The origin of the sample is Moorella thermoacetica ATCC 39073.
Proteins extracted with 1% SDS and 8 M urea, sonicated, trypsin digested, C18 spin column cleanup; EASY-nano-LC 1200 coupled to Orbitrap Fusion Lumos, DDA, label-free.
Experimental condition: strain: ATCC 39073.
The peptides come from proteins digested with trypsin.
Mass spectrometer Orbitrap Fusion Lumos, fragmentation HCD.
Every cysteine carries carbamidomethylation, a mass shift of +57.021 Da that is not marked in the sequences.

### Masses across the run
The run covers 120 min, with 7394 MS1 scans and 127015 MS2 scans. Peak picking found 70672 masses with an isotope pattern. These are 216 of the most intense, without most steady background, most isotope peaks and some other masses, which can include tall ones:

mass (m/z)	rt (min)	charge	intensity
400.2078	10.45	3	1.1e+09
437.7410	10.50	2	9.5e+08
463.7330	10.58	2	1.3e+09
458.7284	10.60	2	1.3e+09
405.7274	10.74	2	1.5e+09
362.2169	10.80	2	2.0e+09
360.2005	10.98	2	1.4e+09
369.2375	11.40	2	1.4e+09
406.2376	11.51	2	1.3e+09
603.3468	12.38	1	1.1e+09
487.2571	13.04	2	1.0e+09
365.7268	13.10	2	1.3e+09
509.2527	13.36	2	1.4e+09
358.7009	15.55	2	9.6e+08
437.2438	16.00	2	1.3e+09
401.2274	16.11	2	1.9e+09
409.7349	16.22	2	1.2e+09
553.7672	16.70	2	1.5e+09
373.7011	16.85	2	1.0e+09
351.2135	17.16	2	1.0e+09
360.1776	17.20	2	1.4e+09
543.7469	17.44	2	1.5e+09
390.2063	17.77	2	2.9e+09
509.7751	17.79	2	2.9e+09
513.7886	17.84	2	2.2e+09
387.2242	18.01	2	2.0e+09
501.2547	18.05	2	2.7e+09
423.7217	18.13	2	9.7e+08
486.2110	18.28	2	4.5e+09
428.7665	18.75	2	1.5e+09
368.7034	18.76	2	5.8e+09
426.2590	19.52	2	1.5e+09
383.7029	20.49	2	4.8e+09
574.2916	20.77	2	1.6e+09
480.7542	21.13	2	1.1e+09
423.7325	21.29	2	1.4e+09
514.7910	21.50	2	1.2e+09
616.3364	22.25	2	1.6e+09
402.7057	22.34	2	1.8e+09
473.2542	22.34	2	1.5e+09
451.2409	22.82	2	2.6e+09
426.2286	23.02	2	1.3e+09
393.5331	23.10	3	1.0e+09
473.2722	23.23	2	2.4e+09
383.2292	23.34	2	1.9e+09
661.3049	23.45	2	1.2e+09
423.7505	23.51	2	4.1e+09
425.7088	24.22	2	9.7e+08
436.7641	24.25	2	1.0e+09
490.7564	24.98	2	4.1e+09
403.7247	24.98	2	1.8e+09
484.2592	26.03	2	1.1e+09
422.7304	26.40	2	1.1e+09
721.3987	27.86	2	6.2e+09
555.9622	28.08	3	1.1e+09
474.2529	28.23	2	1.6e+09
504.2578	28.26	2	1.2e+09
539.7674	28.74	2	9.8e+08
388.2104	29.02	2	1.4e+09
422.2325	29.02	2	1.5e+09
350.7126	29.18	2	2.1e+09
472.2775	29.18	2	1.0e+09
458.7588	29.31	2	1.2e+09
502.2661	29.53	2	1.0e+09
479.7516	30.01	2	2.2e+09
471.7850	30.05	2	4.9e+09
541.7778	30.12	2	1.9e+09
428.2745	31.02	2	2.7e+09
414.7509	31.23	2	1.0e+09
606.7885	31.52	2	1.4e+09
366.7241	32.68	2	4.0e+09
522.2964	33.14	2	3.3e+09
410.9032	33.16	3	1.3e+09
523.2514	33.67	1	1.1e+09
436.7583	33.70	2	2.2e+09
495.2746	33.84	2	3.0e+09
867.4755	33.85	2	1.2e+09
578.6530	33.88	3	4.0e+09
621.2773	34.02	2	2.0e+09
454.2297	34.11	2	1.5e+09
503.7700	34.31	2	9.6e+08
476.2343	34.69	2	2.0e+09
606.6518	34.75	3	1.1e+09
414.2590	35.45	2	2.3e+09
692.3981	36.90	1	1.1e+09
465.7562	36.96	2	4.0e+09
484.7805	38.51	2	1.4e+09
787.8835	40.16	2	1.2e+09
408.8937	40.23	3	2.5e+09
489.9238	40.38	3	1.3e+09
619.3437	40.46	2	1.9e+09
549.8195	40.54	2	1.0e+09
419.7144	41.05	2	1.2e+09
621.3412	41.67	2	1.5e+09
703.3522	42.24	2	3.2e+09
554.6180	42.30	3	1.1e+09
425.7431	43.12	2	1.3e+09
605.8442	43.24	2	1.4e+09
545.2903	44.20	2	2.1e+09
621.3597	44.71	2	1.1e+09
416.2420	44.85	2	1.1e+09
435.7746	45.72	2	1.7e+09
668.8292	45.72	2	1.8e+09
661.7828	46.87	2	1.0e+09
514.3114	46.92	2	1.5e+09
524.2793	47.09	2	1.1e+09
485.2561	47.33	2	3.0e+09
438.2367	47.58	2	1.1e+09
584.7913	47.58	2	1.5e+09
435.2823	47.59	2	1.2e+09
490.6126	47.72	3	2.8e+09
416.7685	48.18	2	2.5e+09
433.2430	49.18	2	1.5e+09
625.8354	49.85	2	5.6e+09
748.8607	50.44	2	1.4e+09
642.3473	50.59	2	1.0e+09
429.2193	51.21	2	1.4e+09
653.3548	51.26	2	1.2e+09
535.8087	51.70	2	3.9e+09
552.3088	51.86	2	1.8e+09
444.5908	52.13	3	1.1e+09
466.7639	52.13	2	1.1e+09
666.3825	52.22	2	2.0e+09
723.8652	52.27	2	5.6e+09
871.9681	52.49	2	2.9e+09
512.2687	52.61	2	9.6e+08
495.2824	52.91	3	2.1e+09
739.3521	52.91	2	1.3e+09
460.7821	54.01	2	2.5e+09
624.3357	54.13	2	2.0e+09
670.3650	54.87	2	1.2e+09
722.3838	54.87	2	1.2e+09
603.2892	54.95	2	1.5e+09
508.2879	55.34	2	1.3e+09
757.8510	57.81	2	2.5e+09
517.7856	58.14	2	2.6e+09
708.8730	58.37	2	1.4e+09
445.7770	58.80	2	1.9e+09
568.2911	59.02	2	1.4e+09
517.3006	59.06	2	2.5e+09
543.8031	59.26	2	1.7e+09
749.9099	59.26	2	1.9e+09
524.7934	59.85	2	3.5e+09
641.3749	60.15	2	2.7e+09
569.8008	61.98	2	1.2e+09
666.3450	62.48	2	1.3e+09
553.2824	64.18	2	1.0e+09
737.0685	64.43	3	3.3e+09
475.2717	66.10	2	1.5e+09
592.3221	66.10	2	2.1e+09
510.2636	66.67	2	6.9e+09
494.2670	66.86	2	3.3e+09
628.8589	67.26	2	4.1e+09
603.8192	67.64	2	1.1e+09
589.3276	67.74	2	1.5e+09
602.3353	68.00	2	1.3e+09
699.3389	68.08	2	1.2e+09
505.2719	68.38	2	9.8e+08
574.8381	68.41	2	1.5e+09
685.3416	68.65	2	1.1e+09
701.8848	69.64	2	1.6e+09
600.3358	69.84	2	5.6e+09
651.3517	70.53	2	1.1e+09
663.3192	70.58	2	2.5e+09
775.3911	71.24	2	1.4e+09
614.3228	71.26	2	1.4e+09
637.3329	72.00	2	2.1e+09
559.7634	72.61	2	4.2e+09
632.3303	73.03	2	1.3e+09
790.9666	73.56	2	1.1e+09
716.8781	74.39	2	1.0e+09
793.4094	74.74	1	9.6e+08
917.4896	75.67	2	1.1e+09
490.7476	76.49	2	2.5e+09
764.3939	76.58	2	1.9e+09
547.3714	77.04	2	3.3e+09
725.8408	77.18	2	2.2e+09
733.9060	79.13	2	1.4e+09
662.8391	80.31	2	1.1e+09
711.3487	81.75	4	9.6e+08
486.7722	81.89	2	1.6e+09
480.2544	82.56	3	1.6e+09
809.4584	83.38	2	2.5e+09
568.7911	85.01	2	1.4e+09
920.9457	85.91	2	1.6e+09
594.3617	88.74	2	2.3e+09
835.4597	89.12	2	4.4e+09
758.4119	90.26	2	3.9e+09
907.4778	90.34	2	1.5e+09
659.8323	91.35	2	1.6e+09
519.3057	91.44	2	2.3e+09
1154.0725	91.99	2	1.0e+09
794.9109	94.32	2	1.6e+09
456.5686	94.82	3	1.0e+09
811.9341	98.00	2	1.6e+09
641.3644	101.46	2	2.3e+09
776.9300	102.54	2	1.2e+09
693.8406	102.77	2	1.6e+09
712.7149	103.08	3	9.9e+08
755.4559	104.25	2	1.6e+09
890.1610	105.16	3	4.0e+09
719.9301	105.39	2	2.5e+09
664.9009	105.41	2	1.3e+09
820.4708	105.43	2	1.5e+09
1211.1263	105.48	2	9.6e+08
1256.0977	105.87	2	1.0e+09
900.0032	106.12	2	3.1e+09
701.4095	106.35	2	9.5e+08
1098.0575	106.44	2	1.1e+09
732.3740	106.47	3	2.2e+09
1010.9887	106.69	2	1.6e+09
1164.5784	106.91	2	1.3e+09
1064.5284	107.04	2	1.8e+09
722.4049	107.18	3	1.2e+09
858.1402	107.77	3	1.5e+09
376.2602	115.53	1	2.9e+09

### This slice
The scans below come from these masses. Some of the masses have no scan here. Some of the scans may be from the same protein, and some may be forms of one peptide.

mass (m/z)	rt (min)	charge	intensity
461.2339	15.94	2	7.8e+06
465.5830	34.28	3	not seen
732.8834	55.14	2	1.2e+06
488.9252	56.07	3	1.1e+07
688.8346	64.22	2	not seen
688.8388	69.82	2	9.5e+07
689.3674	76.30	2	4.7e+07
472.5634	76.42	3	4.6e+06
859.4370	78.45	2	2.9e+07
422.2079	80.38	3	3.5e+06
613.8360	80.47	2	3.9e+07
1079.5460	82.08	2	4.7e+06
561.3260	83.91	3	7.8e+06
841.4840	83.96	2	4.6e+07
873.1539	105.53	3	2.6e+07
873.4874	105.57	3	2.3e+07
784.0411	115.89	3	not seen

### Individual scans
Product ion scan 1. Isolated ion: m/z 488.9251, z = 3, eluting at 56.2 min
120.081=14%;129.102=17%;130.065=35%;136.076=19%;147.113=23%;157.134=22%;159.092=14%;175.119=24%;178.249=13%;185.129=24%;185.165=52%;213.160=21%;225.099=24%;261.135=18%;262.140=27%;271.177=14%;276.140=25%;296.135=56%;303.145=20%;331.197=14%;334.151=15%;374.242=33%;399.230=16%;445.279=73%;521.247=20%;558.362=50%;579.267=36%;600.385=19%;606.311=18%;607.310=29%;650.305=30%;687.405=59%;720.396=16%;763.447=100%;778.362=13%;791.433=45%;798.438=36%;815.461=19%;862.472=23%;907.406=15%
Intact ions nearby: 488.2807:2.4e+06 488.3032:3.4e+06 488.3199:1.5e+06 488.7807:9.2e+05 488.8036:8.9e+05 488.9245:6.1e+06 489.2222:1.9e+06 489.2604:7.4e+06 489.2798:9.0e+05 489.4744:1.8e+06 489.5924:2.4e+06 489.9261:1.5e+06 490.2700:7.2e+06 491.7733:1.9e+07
Peptide call: SHAPWAQEIAGGLK
P(correct): 99%
Protein: Glutamine--fructose-6-phosphate aminotransferase [isomerizing] (glmS, Q2RGA7)
Labelled peaks:
120.081=14% (?);129.102=17% (y1-H2O);130.065=35% (?);136.076=19% (?);147.113=23% (y1);157.134=22% (internal IA-CO);159.092=14% (imm(W));175.119=24% (?);178.249=13% (?);185.129=24% (internal IA);185.165=52% (?);213.160=21% (?);225.099=24% (b2);261.135=18% (?);262.140=27% (?);271.177=14% (?);276.140=25% (?);296.135=56% (b3);303.145=20% (?);331.197=14% (?);334.151=15% (?);374.242=33% (y4);399.230=16% (y8-H2O++);445.279=73% (y5);521.247=20% (?);558.362=50% (y6);579.267=36% (b5);600.385=19% (?);606.311=18% (?);607.310=29% (?);650.305=30% (b6);687.405=59% (y7);720.396=16% (?);763.447=100% (?);778.362=13% (b7);791.433=45% (?);798.438=36% (y8-NH3);815.461=19% (y8);862.472=23% (?);907.406=15% (b8)

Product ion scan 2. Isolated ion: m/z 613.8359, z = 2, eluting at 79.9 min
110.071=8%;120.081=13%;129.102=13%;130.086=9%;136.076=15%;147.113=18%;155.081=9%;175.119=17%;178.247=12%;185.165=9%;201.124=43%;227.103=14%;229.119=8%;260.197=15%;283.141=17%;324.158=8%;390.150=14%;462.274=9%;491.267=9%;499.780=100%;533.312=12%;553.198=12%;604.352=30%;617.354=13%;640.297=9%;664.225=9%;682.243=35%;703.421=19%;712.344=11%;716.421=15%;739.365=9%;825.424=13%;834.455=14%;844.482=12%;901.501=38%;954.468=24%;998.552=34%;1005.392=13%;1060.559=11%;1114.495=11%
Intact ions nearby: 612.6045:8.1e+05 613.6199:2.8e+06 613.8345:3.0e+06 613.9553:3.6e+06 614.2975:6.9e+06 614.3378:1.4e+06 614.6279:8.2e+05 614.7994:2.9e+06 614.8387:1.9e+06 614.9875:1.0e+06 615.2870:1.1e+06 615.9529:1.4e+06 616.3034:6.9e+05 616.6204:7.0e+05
Peptide call: DLPGQVEEVLK
P(correct): 99%
Protein: Glutamine--fructose-6-phosphate aminotransferase [isomerizing] (glmS, Q2RGA7)
Labelled peaks:
110.071=8% (?);120.081=13% (?);129.102=13% (y1-H2O);130.086=9% (y1-NH3);136.076=15% (?);147.113=18% (y1);155.081=9% (internal PG);175.119=17% (?);178.247=12% (?);185.165=9% (?);201.124=43% (a2);227.103=14% (?);229.119=8% (b2);260.197=15% (y2);283.141=17% (internal PGQ);324.158=8% (?);390.150=14% (?);462.274=9% (?);491.267=9% (y9-NH3++);499.780=100% (y9++);533.312=12% (?);553.198=12% (?);604.352=30% (?);617.354=13% (y5);640.297=9% (internal PGQVEE);664.225=9% (?);682.243=35% (?);703.421=19% (?);712.344=11% (?);716.421=15% (y6);739.365=9% (b7);825.424=13% (?);834.455=14% (?);844.482=12% (y7);901.501=38% (y8);954.468=24% (?);998.552=34% (y9);1005.392=13% (?);1060.559=11% (?);1114.495=11% (?)
Probably mixed in: ICELFNFER, 2+, precursor 614.30. Ions: y1 175.119, y5 712.344, y6 825.424, y7 954.468, y8 1114.495

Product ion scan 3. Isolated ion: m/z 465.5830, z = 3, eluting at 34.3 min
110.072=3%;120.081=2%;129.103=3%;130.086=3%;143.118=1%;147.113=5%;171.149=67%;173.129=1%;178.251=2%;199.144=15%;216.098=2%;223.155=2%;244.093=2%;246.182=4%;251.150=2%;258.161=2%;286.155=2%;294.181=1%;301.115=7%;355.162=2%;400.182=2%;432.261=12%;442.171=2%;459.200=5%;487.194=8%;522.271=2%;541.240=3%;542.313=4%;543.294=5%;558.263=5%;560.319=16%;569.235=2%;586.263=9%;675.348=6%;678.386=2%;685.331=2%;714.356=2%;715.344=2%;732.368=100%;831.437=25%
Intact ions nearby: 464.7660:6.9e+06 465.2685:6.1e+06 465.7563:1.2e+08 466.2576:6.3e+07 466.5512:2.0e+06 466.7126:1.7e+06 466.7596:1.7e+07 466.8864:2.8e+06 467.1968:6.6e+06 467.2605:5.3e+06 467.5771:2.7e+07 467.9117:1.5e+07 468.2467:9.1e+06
Peptide call: IAPHEHAFFIGR
P(correct): 60%
Protein: Glutamine--fructose-6-phosphate aminotransferase [isomerizing] (glmS, Q2RGA7), if the peptide is right
Labelled peaks:
110.072=3% (imm(H));120.081=2% (imm(F));129.103=3% (?);130.086=3% (?);143.118=1% (?);147.113=5% (?);171.149=67% (?);173.129=1% (?);178.251=2% (?);199.144=15% (?);216.098=2% (?);223.155=2% (?);244.093=2% (?);246.182=4% (?);251.150=2% (?);258.161=2% (?);286.155=2% (?);294.181=1% (?);301.115=7% (?);355.162=2% (?);400.182=2% (?);432.261=12% (?);442.171=2% (?);459.200=5% (?);487.194=8% (?);522.271=2% (?);541.240=3% (?);542.313=4% (?);543.294=5% (?);558.263=5% (?);560.319=16% (?);569.235=2% (?);586.263=9% (?);675.348=6% (?);678.386=2% (?);685.331=2% (b6);714.356=2% (?);715.344=2% (?);732.368=100% (?);831.437=25% (?)
Probably mixed in: VVGDQWVK, 2+, precursor 465.76. Ions: y1 147.113, b2 199.144, y2 246.182, y3 432.261, y4 560.319, y5 675.348, y6 732.368, y7 831.437

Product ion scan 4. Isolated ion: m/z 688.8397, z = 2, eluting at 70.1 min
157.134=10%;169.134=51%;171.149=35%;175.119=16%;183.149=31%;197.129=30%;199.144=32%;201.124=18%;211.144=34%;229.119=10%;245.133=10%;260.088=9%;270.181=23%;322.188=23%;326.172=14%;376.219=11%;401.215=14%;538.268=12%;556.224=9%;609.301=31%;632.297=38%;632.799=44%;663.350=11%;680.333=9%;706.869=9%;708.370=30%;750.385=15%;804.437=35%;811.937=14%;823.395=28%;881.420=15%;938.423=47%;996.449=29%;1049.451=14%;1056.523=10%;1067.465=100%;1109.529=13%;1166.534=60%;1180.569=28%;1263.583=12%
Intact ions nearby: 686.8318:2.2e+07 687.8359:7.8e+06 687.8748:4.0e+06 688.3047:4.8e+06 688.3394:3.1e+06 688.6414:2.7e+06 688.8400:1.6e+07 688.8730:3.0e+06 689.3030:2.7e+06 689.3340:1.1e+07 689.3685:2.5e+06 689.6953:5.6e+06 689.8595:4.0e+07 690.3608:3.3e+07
Peptide call: LPVEDDVASEFR
P(correct): 99%
Protein: Glutamine--fructose-6-phosphate aminotransferase [isomerizing] (glmS, Q2RGA7)
Labelled peaks:
157.134=10% (?);169.134=51% (internal PV-CO);171.149=35% (?);175.119=16% (y1);183.149=31% (a2);197.129=30% (internal PV);199.144=32% (?);201.124=18% (internal VE-CO);211.144=34% (b2);229.119=10% (internal VE);245.133=10% (?);260.088=9% (?);270.181=23% (?);322.188=23% (y2);326.172=14% (internal PVE);376.219=11% (?);401.215=14% (?);538.268=12% (y4);556.224=9% (internal PVEDD);609.301=31% (y5);632.297=38% (y11++);632.799=44% (y11++ 13C);663.350=11% (?);680.333=9% (?);706.869=9% (?);708.370=30% (y6);750.385=15% (?);804.437=35% (?);811.937=14% (?);823.395=28% (y7);881.420=15% (?);938.423=47% (y8);996.449=29% (?);1049.451=14% (y9-H2O);1056.523=10% (?);1067.465=100% (y9);1109.529=13% (?);1166.534=60% (y10);1180.569=28% (?);1263.583=12% (y11)

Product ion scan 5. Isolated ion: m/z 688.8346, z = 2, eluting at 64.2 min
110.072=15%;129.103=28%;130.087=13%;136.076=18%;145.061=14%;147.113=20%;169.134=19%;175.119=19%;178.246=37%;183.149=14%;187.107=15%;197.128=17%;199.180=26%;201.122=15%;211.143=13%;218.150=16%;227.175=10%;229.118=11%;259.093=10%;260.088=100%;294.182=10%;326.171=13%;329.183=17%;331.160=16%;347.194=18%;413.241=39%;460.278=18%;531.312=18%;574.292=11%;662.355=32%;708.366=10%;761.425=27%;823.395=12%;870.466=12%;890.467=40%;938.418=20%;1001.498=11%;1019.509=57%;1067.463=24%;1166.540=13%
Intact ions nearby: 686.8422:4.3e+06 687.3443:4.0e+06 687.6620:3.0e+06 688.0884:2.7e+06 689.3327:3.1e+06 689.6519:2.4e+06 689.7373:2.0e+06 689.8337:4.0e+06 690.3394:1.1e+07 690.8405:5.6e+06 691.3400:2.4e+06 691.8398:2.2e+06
The same precursor as scan 4, but 6 min earlier. Recurring here: that scan's b2, y1, y6, y7, y8, y9 and y10.
Peptide call: LPVEDDVASEFR
P(correct): 90%
Protein: Glutamine--fructose-6-phosphate aminotransferase [isomerizing] (glmS, Q2RGA7)
Labelled peaks:
110.072=15% (?);129.103=28% (?);130.087=13% (?);136.076=18% (?);145.061=14% (?);147.113=20% (?);169.134=19% (?);175.119=19% (y1);178.246=37% (?);183.149=14% (a2);187.107=15% (?);197.128=17% (?);199.180=26% (?);201.122=15% (?);211.143=13% (b2);218.150=16% (?);227.175=10% (?);229.118=11% (?);259.093=10% (?);260.088=100% (?);294.182=10% (?);326.171=13% (?);329.183=17% (?);331.160=16% (?);347.194=18% (?);413.241=39% (?);460.278=18% (?);531.312=18% (?);574.292=11% (?);662.355=32% (?);708.366=10% (y6);761.425=27% (?);823.395=12% (y7);870.466=12% (?);890.467=40% (?);938.418=20% (y8);1001.498=11% (?);1019.509=57% (?);1067.463=24% (y9);1166.540=13% (y10)
Probably mixed in: SGDVEEVMAIEAK, 2+, precursor 689.33. Ions: b2 145.061, y1 147.113, y2 218.150, b3 260.088, y3 347.194, y4 460.278, y5 531.312, y6 662.355, y7 761.425, y8 890.467, y9 1019.509

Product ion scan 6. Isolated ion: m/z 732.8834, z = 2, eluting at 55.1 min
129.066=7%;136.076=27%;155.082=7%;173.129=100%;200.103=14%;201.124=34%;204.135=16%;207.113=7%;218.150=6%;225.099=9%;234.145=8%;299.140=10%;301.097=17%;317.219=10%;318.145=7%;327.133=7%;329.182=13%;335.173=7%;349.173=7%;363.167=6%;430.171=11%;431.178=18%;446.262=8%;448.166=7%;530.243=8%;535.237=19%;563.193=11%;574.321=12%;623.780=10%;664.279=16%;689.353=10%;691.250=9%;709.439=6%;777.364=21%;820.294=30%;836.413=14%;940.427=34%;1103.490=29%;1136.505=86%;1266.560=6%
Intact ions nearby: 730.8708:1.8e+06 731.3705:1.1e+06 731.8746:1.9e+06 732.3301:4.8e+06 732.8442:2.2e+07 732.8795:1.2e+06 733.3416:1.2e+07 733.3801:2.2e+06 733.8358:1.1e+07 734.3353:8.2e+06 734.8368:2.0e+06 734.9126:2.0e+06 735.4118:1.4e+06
Peptide call: SHAPWAQEIAGGLK
P(correct): 60%
Protein: Glutamine--fructose-6-phosphate aminotransferase [isomerizing] (glmS, Q2RGA7), if the peptide is right
Labelled peaks:
129.066=7% (?);136.076=27% (?);155.082=7% (?);173.129=100% (?);200.103=14% (?);201.124=34% (?);204.135=16% (?);207.113=7% (?);218.150=6% (?);225.099=9% (b2);234.145=8% (?);299.140=10% (?);301.097=17% (?);317.219=10% (y3);318.145=7% (?);327.133=7% (?);329.182=13% (?);335.173=7% (?);349.173=7% (?);363.167=6% (?);430.171=11% (?);431.178=18% (?);446.262=8% (?);448.166=7% (?);530.243=8% (?);535.237=19% (?);563.193=11% (?);574.321=12% (?);623.780=10% (?);664.279=16% (?);689.353=10% (?);691.250=9% (?);709.439=6% (?);777.364=21% (?);820.294=30% (?);836.413=14% (?);940.427=34% (?);1103.490=29% (?);1136.505=86% (?);1266.560=6% (?)
Probably mixed in: GAAYYYLEGEDSK, 2+, precursor 733.33. Ions: b2 129.066, b3 200.103, y2 234.145, y3 349.173, b4 363.167, y5 535.237, y6 664.279, y7 777.364, y8 940.427, y9 1103.490, y10 1266.560

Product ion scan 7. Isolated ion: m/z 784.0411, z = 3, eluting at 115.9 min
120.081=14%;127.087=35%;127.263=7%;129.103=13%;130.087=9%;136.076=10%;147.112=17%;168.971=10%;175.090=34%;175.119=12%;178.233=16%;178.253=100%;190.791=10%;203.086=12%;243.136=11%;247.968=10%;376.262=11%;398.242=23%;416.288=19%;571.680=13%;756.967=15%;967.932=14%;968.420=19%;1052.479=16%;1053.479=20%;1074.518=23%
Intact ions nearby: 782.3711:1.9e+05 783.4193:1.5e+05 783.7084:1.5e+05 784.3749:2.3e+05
Peptide call: unknown

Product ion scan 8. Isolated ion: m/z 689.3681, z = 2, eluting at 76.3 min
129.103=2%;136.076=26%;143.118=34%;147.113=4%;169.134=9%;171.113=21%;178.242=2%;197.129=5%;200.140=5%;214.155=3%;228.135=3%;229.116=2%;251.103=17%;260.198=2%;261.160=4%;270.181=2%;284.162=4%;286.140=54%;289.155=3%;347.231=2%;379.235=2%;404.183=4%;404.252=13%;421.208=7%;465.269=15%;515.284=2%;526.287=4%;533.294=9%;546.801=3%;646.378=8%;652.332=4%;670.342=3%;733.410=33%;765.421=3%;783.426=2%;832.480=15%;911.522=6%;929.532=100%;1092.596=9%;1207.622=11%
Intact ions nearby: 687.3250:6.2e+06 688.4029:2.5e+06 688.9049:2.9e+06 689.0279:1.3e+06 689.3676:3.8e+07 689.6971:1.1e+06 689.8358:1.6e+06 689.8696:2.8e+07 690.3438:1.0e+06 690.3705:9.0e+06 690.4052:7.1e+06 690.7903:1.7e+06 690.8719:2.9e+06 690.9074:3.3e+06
Peptide call: GLDYPVSLEGSLK
P(correct): 99%
Protein: Glutamine--fructose-6-phosphate aminotransferase [isomerizing] (glmS, Q2RGA7)
Labelled peaks:
129.103=2% (y1-H2O);136.076=26% (imm(Y));143.118=34% (a2);147.113=4% (y1);169.134=9% (internal PV-CO);171.113=21% (b2);178.242=2% (?);197.129=5% (internal PV);200.140=5% (?);214.155=3% (?);228.135=3% (?);229.116=2% (internal LD);251.103=17% (?);260.198=2% (y2);261.160=4% (?);270.181=2% (?);284.162=4% (internal PVS);286.140=54% (b3);289.155=3% (?);347.231=2% (y3);379.235=2% (?);404.183=4% (?);404.252=13% (y4);421.208=7% (?);465.269=15% (y9++);515.284=2% (y5-H2O);526.287=4% (internal PVSLE);533.294=9% (y5);546.801=3% (y10++);646.378=8% (y6);652.332=4% (?);670.342=3% (?);733.410=33% (y7);765.421=3% (?);783.426=2% (?);832.480=15% (y8);911.522=6% (y9-H2O);929.532=100% (y9);1092.596=9% (y10);1207.622=11% (y11)

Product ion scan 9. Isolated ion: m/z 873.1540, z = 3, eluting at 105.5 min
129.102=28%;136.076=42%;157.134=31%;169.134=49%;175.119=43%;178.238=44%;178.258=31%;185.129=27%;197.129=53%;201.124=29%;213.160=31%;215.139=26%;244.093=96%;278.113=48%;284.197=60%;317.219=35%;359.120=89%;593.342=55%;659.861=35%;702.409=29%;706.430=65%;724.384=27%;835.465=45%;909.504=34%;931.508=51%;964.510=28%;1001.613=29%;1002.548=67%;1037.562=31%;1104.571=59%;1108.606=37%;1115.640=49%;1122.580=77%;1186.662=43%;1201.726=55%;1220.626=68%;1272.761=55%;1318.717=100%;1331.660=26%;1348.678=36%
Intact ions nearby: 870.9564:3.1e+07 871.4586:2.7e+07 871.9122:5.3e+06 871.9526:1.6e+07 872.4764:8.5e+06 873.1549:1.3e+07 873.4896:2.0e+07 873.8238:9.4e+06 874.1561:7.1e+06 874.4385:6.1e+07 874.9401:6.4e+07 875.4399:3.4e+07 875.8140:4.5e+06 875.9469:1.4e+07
Peptide call: HGTLALIEEGTPVIALATQAELLEK
P(correct): 90%
Protein: Glutamine--fructose-6-phosphate aminotransferase [isomerizing] (glmS, Q2RGA7)
Labelled peaks:
129.102=28% (y1-H2O);136.076=42% (?);157.134=31% (?);169.134=49% (?);175.119=43% (?);178.238=44% (?);178.258=31% (?);185.129=27% (?);197.129=53% (?);201.124=29% (?);213.160=31% (?);215.139=26% (?);244.093=96% (?);278.113=48% (?);284.197=60% (internal VIA);317.219=35% (?);359.120=89% (?);593.342=55% (b6);659.861=35% (b13++);702.409=29% (y6);706.430=65% (b7);724.384=27% (?);835.465=45% (b8);909.504=34% (?);931.508=51% (y8);964.510=28% (b9);1001.613=29% (?);1002.548=67% (y9);1037.562=31% (?);1104.571=59% (b11-H2O);1108.606=37% (?);1115.640=49% (y10);1122.580=77% (b11);1186.662=43% (y11);1201.726=55% (?);1220.626=68% (?);1272.761=55% (?);1318.717=100% (b13);1331.660=26% (?);1348.678=36% (?)

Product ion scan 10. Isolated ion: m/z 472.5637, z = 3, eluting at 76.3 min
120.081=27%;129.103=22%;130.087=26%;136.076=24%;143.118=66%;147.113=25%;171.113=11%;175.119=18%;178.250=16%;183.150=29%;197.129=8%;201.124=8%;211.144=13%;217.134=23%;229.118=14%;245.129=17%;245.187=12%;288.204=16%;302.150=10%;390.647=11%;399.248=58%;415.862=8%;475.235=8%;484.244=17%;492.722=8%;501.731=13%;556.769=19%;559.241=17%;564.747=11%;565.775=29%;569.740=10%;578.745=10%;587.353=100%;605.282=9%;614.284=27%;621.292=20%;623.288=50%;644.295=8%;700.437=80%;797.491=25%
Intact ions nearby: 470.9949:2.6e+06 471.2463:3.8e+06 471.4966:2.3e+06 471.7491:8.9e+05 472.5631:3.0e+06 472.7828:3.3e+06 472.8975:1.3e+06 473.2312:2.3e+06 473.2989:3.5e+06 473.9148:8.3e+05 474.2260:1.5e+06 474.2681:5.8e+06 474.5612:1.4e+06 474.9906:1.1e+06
Peptide call: GLDYPVSLEGSLK and a calcium ion in place of two protons (+37.947 Da), position not fixed by the fragments
P(correct): 40%
Protein: Glutamine--fructose-6-phosphate aminotransferase [isomerizing] (glmS, Q2RGA7), if the peptide is right
Labelled peaks:
120.081=27% (?);129.103=22% (y1-H2O);130.087=26% (y1-NH3);136.076=24% (imm(Y));143.118=66% (a2);147.113=25% (y1);171.113=11% (b2);175.119=18% (?);178.250=16% (?);183.150=29% (?);197.129=8% (?);201.124=8% (?);211.144=13% (?);217.134=23% (?);229.118=14% (?);245.129=17% (?);245.187=12% (?);288.204=16% (?);302.150=10% (?);390.647=11% (?);399.248=58% (?);415.862=8% (y11+++);475.235=8% (y9-H2O++);484.244=17% (y9++);492.722=8% (?);501.731=13% (?);556.769=19% (y10-H2O++);559.241=17% (?);564.747=11% (?);565.775=29% (y10++);569.740=10% (?);578.745=10% (?);587.353=100% (?);605.282=9% (?);614.284=27% (y11-H2O++);621.292=20% (?);623.288=50% (y11++);644.295=8% (?);700.437=80% (?);797.491=25% (?)

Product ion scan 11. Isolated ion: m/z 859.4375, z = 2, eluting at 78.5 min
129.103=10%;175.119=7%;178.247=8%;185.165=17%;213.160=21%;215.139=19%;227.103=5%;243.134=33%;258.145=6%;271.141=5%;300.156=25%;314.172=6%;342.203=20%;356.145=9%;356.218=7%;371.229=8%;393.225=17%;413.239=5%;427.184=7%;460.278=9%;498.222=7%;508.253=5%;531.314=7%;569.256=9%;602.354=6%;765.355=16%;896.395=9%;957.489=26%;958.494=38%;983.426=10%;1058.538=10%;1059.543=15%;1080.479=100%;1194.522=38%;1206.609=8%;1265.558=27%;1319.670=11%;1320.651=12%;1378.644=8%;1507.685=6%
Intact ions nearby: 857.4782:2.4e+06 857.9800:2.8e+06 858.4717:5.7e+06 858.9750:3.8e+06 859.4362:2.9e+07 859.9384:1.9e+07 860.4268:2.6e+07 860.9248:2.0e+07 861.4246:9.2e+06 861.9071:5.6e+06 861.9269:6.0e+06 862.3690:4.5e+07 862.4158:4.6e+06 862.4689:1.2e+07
Peptide call: LEGVNFTPEEAAALEK
P(correct): 99%
Protein: Glutamine--fructose-6-phosphate aminotransferase [isomerizing] (glmS, Q2RGA7)
Labelled peaks:
129.103=10% (y1-H2O);175.119=7% (?);178.247=8% (?);185.165=17% (?);213.160=21% (?);215.139=19% (a2);227.103=5% (?);243.134=33% (b2);258.145=6% (y2-H2O);271.141=5% (internal GVN);300.156=25% (b3);314.172=6% (internal ALE);342.203=20% (?);356.145=9% (internal PEE);356.218=7% (?);371.229=8% (y3-H2O);393.225=17% (?);413.239=5% (?);427.184=7% (internal PEEA);460.278=9% (y4);498.222=7% (internal PEEAA);508.253=5% (?);531.314=7% (y5);569.256=9% (internal PEEAAA);602.354=6% (y6);765.355=16% (?);896.395=9% (?);957.489=26% (y9);958.494=38% (?);983.426=10% (?);1058.538=10% (y10);1059.543=15% (?);1080.479=100% (?);1194.522=38% (?);1206.609=8% (?);1265.558=27% (?);1319.670=11% (?);1320.651=12% (?);1378.644=8% (?);1507.685=6% (?)
Probably mixed in: VLELANPSMGAEDFAR, 2+, precursor 860.42. Ions: y1 175.119, b2 213.160, b3 342.203, y3 393.225, y4 508.253, y7 765.355, y8 896.395, y9 983.426, y10 1080.479, y11 1194.522, y12 1265.558, y13 1378.644, y14 1507.685

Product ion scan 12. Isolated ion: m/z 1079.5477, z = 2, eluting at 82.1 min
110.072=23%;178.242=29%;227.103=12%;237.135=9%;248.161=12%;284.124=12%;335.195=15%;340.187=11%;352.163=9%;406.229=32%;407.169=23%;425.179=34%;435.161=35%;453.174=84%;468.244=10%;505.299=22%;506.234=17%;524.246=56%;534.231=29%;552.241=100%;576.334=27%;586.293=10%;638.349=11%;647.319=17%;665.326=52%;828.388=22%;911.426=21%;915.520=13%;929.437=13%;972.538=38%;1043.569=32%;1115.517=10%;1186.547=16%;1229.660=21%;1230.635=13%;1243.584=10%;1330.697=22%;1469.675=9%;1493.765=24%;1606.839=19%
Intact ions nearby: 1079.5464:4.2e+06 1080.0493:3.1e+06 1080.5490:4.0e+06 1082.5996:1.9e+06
Peptide call: EADHVIYTWAGPEIAVASTK
P(correct): 99%
Protein: Glutamine--fructose-6-phosphate aminotransferase [isomerizing] (glmS, Q2RGA7)
Labelled peaks:
110.072=23% (imm(H));178.242=29% (?);227.103=12% (internal PE);237.135=9% (internal HV);248.161=12% (y2);284.124=12% (internal GPE);335.195=15% (y3);340.187=11% (internal PEI);352.163=9% (internal DHV);406.229=32% (y4);407.169=23% (?);425.179=34% (a4);435.161=35% (b4-H2O);453.174=84% (b4);468.244=10% (?);505.299=22% (y5);506.234=17% (?);524.246=56% (a5);534.231=29% (b5-H2O);552.241=100% (b5);576.334=27% (y6);586.293=10% (?);638.349=11% (?);647.319=17% (b6-H2O);665.326=52% (b6);828.388=22% (b7);911.426=21% (b8-H2O);915.520=13% (y9);929.437=13% (b8);972.538=38% (y10);1043.569=32% (y11);1115.517=10% (b9);1186.547=16% (b10);1229.660=21% (y12);1230.635=13% (?);1243.584=10% (b11);1330.697=22% (y13);1469.675=9% (b13);1493.765=24% (y14);1606.839=19% (y15)

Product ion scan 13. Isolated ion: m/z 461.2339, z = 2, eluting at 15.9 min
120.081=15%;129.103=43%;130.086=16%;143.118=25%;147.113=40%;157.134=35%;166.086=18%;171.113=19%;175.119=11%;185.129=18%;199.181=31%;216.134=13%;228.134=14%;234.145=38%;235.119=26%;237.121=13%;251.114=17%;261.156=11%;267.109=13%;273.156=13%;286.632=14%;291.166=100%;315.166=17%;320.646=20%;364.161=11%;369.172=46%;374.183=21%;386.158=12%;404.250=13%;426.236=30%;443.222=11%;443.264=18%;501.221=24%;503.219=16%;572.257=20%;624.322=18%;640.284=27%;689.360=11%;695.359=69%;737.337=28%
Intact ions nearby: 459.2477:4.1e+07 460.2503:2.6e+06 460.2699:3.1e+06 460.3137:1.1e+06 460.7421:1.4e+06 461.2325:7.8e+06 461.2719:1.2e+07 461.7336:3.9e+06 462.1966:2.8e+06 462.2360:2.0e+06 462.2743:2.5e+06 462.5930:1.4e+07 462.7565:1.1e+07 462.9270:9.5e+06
Peptide call: IAPHEHAF
P(correct): 99%
Protein: Glutamine--fructose-6-phosphate aminotransferase [isomerizing] (glmS, Q2RGA7)
Labelled peaks:
120.081=15% (imm(F));129.103=43% (?);130.086=16% (?);143.118=25% (?);147.113=40% (?);157.134=35% (a2);166.086=18% (y1);171.113=19% (?);175.119=11% (?);185.129=18% (b2);199.181=31% (?);216.134=13% (?);228.134=14% (?);234.145=38% (?);235.119=26% (?);237.121=13% (y2);251.114=17% (?);261.156=11% (?);267.109=13% (?);273.156=13% (?);286.632=14% (?);291.166=100% (?);315.166=17% (?);320.646=20% (y5++);364.161=11% (internal PHE);369.172=46% (y6++);374.183=21% (y3);386.158=12% (?);404.250=13% (?);426.236=30% (?);443.222=11% (?);443.264=18% (?);501.221=24% (internal PHEH);503.219=16% (?);572.257=20% (internal PHEHA);624.322=18% (?);640.284=27% (y5);689.360=11% (?);695.359=69% (?);737.337=28% (y6)

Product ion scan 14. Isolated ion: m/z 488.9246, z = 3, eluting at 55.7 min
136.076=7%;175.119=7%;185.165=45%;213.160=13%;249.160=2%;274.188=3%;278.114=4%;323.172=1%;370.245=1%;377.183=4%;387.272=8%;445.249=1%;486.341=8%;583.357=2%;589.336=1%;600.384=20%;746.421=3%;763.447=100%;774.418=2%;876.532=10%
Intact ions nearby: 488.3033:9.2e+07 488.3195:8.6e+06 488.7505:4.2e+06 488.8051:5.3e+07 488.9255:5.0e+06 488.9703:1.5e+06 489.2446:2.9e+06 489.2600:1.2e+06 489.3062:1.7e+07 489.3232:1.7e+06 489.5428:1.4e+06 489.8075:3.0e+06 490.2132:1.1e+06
Peptide call: SHAPWAQEIAGGLK
P(correct): 60%
Protein: Glutamine--fructose-6-phosphate aminotransferase [isomerizing] (glmS, Q2RGA7), if the peptide is right
Labelled peaks: nothing assigned
Probably mixed in: VIYNVLVR, 2+, precursor 488.30. Ions: y1 175.119, b2 213.160, y2 274.188, y3 387.272, y4 486.341, b5 589.336, y5 600.384, y6 763.447, y7 876.532

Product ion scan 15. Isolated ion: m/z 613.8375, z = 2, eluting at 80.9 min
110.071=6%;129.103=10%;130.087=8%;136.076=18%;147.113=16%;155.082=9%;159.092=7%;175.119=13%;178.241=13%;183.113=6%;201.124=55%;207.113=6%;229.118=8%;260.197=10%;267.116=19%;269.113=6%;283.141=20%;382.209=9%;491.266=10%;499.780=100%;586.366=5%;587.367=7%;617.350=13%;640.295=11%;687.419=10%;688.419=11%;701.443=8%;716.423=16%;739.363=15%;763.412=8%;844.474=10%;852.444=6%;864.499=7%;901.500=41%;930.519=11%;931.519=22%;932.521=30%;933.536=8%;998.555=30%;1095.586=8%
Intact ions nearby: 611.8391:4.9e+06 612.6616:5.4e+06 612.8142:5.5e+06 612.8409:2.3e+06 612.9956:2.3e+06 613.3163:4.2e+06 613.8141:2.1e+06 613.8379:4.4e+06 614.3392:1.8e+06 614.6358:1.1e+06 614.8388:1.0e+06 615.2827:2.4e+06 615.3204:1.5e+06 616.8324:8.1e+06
The same precursor as scan 2. The peaks in common include scan 2's y1, y2, y5, y6, y7, y8, y9 and y9++.
Peptide call: DLPGQVEEVLK
P(correct): 99%
Protein: Glutamine--fructose-6-phosphate aminotransferase [isomerizing] (glmS, Q2RGA7)
Labelled peaks:
110.071=6% (?);129.103=10% (y1-H2O);130.087=8% (y1-NH3);136.076=18% (?);147.113=16% (y1);155.082=9% (internal PG);159.092=7% (?);175.119=13% (?);178.241=13% (?);183.113=6% (?);201.124=55% (a2);207.113=6% (?);229.118=8% (b2);260.197=10% (y2);267.116=19% (?);269.113=6% (?);283.141=20% (internal PGQ);382.209=9% (internal PGQV);491.266=10% (y9-NH3++);499.780=100% (y9++);586.366=5% (?);587.367=7% (?);617.350=13% (y5);640.295=11% (internal PGQVEE);687.419=10% (?);688.419=11% (?);701.443=8% (?);716.423=16% (y6);739.363=15% (b7);763.412=8% (?);844.474=10% (y7);852.444=6% (?);864.499=7% (?);901.500=41% (y8);930.519=11% (?);931.519=22% (?);932.521=30% (?);933.536=8% (?);998.555=30% (y9);1095.586=8% (?)

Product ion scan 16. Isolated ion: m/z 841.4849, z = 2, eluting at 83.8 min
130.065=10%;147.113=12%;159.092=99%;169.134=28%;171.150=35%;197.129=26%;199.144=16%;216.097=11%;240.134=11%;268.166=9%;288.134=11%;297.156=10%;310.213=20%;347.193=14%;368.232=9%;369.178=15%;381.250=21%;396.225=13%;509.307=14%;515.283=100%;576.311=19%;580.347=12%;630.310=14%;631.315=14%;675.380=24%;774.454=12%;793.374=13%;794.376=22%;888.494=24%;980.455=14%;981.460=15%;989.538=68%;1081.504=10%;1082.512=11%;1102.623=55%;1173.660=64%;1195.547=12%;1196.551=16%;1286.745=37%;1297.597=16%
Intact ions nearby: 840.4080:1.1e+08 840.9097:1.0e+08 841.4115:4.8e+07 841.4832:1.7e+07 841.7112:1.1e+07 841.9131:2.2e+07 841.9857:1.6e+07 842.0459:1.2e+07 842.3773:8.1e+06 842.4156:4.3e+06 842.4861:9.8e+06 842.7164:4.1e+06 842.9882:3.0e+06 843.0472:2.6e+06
Peptide call: AGAPVLAITNVVGSSVAR
P(correct): 99%
Protein: Glutamine--fructose-6-phosphate aminotransferase [isomerizing] (glmS, Q2RGA7)
Labelled peaks:
130.065=10% (?);147.113=12% (?);159.092=99% (?);169.134=28% (?);171.150=35% (?);197.129=26% (?);199.144=16% (?);216.097=11% (?);240.134=11% (?);268.166=9% (internal APV);288.134=11% (?);297.156=10% (b4);310.213=20% (internal PVL);347.193=14% (?);368.232=9% (a5);369.178=15% (?);381.250=21% (internal APVL);396.225=13% (b5);509.307=14% (b6);515.283=100% (?);576.311=19% (y6);580.347=12% (b7);630.310=14% (?);631.315=14% (?);675.380=24% (y7);774.454=12% (y8);793.374=13% (?);794.376=22% (?);888.494=24% (y9);980.455=14% (?);981.460=15% (?);989.538=68% (y10);1081.504=10% (?);1082.512=11% (?);1102.623=55% (y11);1173.660=64% (y12);1195.547=12% (?);1196.551=16% (?);1286.745=37% (y13);1297.597=16% (?)
Probably mixed in: VVWTNTWYDPAAEK, 2+, precursor 840.40. Ions: y1 147.113, b2 199.144, y3 347.193, y5 515.283, y6 630.310, y7 793.374

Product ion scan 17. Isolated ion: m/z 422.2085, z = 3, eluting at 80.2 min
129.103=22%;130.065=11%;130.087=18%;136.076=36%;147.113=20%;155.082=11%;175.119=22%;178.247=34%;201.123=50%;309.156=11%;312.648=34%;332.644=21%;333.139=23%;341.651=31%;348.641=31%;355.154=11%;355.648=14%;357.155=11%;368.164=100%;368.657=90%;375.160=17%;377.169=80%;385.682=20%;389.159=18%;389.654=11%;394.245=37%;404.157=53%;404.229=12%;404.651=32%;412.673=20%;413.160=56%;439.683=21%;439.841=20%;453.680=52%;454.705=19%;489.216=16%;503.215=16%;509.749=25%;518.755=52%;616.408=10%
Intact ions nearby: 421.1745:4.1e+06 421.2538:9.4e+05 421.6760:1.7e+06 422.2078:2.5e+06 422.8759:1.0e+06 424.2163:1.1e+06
Peptide call: DLPGQVEEVLK with a calcium ion in place of two protons (+37.947 Da); the site is not settled
P(correct): 40%
Protein: Glutamine--fructose-6-phosphate aminotransferase [isomerizing] (glmS, Q2RGA7), if the peptide is right
Labelled peaks:
129.103=22% (y1-H2O);130.065=11% (?);130.087=18% (y1-NH3);136.076=36% (?);147.113=20% (y1);155.082=11% (?);175.119=22% (?);178.247=34% (?);201.123=50% (a2);309.156=11% (?);312.648=34% (?);332.644=21% (?);333.139=23% (?);341.651=31% (?);348.641=31% (?);355.154=11% (?);355.648=14% (?);357.155=11% (?);368.164=100% (?);368.657=90% (?);375.160=17% (?);377.169=80% (?);385.682=20% (?);389.159=18% (?);389.654=11% (?);394.245=37% (?);404.157=53% (?);404.229=12% (?);404.651=32% (?);412.673=20% (?);413.160=56% (?);439.683=21% (?);439.841=20% (?);453.680=52% (?);454.705=19% (?);489.216=16% (?);503.215=16% (?);509.749=25% (y9-H2O++);518.755=52% (y9++);616.408=10% (?)

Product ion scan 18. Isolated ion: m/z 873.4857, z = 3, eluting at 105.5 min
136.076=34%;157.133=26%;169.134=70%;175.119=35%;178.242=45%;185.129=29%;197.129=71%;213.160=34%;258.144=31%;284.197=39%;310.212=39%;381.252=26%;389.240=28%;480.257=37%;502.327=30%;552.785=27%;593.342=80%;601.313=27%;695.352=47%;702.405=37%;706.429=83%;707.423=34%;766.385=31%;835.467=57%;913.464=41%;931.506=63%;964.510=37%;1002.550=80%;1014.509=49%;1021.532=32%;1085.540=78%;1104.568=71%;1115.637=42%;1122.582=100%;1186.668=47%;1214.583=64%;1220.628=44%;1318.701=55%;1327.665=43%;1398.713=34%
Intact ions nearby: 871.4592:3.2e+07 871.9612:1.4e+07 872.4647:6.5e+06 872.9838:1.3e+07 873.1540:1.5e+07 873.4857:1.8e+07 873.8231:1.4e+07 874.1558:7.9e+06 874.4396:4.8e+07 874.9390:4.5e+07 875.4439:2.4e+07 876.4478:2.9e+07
Peptide call: HGTLALIEEGTPVIALATQAELLEK via the M+1 peak
P(correct): 99%
Protein: Glutamine--fructose-6-phosphate aminotransferase [isomerizing] (glmS, Q2RGA7)
Labelled peaks:
136.076=34% (?);157.133=26% (internal LA-CO);169.134=70% (internal PV-CO);175.119=35% (?);178.242=45% (?);185.129=29% (internal LA);197.129=71% (internal PV);213.160=34% (internal VI);258.144=31% (y2-H2O);284.197=39% (internal VIA);310.212=39% (internal PVI);381.252=26% (internal PVIA);389.240=28% (y3);480.257=37% (b5);502.327=30% (y4);552.785=27% (b11-H2O++);593.342=80% (b6);601.313=27% (b12-H2O++);695.352=47% (?);702.405=37% (y6);706.429=83% (b7);707.423=34% (?);766.385=31% (?);835.467=57% (b8);913.464=41% (?);931.506=63% (y8);964.510=37% (b9);1002.550=80% (y9);1014.509=49% (?);1021.532=32% (b10);1085.540=78% (?);1104.568=71% (b11-H2O);1115.637=42% (y10);1122.582=100% (b11);1186.668=47% (y11);1214.583=64% (?);1220.628=44% (?);1318.701=55% (b13);1327.665=43% (?);1398.713=34% (?)

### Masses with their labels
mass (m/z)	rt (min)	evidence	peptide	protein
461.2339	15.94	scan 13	IAPHEHAF	glmS
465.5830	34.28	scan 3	IAPHEHAFFIGR (uncertain)	glmS, if the peptide is right
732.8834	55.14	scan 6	SHAPWAQEIAGGLK (uncertain)	glmS, if the peptide is right
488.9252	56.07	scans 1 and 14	SHAPWAQEIAGGLK	glmS
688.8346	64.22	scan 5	LPVEDDVASEFR	glmS
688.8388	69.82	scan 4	LPVEDDVASEFR	glmS
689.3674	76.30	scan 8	GLDYPVSLEGSLK	glmS
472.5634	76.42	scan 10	GLDYPVSLEGSLK and a calcium ion in place of two protons (+37.947 Da), position not fixed by the fragments (only a guess)	glmS, if the peptide is right
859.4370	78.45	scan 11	LEGVNFTPEEAAALEK	glmS
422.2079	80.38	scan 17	DLPGQVEEVLK plus a calcium ion in place of two protons (+37.947 Da), site not determined (only a guess)	glmS, if the peptide is right
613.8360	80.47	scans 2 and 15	DLPGQVEEVLK	glmS
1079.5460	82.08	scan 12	EADHVIYTWAGPEIAVASTK	glmS
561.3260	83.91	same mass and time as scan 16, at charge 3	AGAPVLAITNVVGSSVAR	glmS
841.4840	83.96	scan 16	AGAPVLAITNVVGSSVAR	glmS
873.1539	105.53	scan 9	HGTLALIEEGTPVIALATQAELLEK	glmS
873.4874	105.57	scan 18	HGTLALIEEGTPVIALATQAELLEK via the M+1 peak	glmS
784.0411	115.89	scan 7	unknown	-

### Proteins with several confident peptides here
- Scans 1, 2, 4, 5, 8, 9, 11, 12, 13, 15, 16 and 18: 9 peptides of Glutamine--fructose-6-phosphate aminotransferase [isomerizing] (glmS, Q2RGA7). These scans cover residues 279-294, 320-331, 365-402, 423-447, 459-466, 471-483 and 502-526 of its 606 residues. Scans 3, 6, 10, 14 and 17 may belong here too.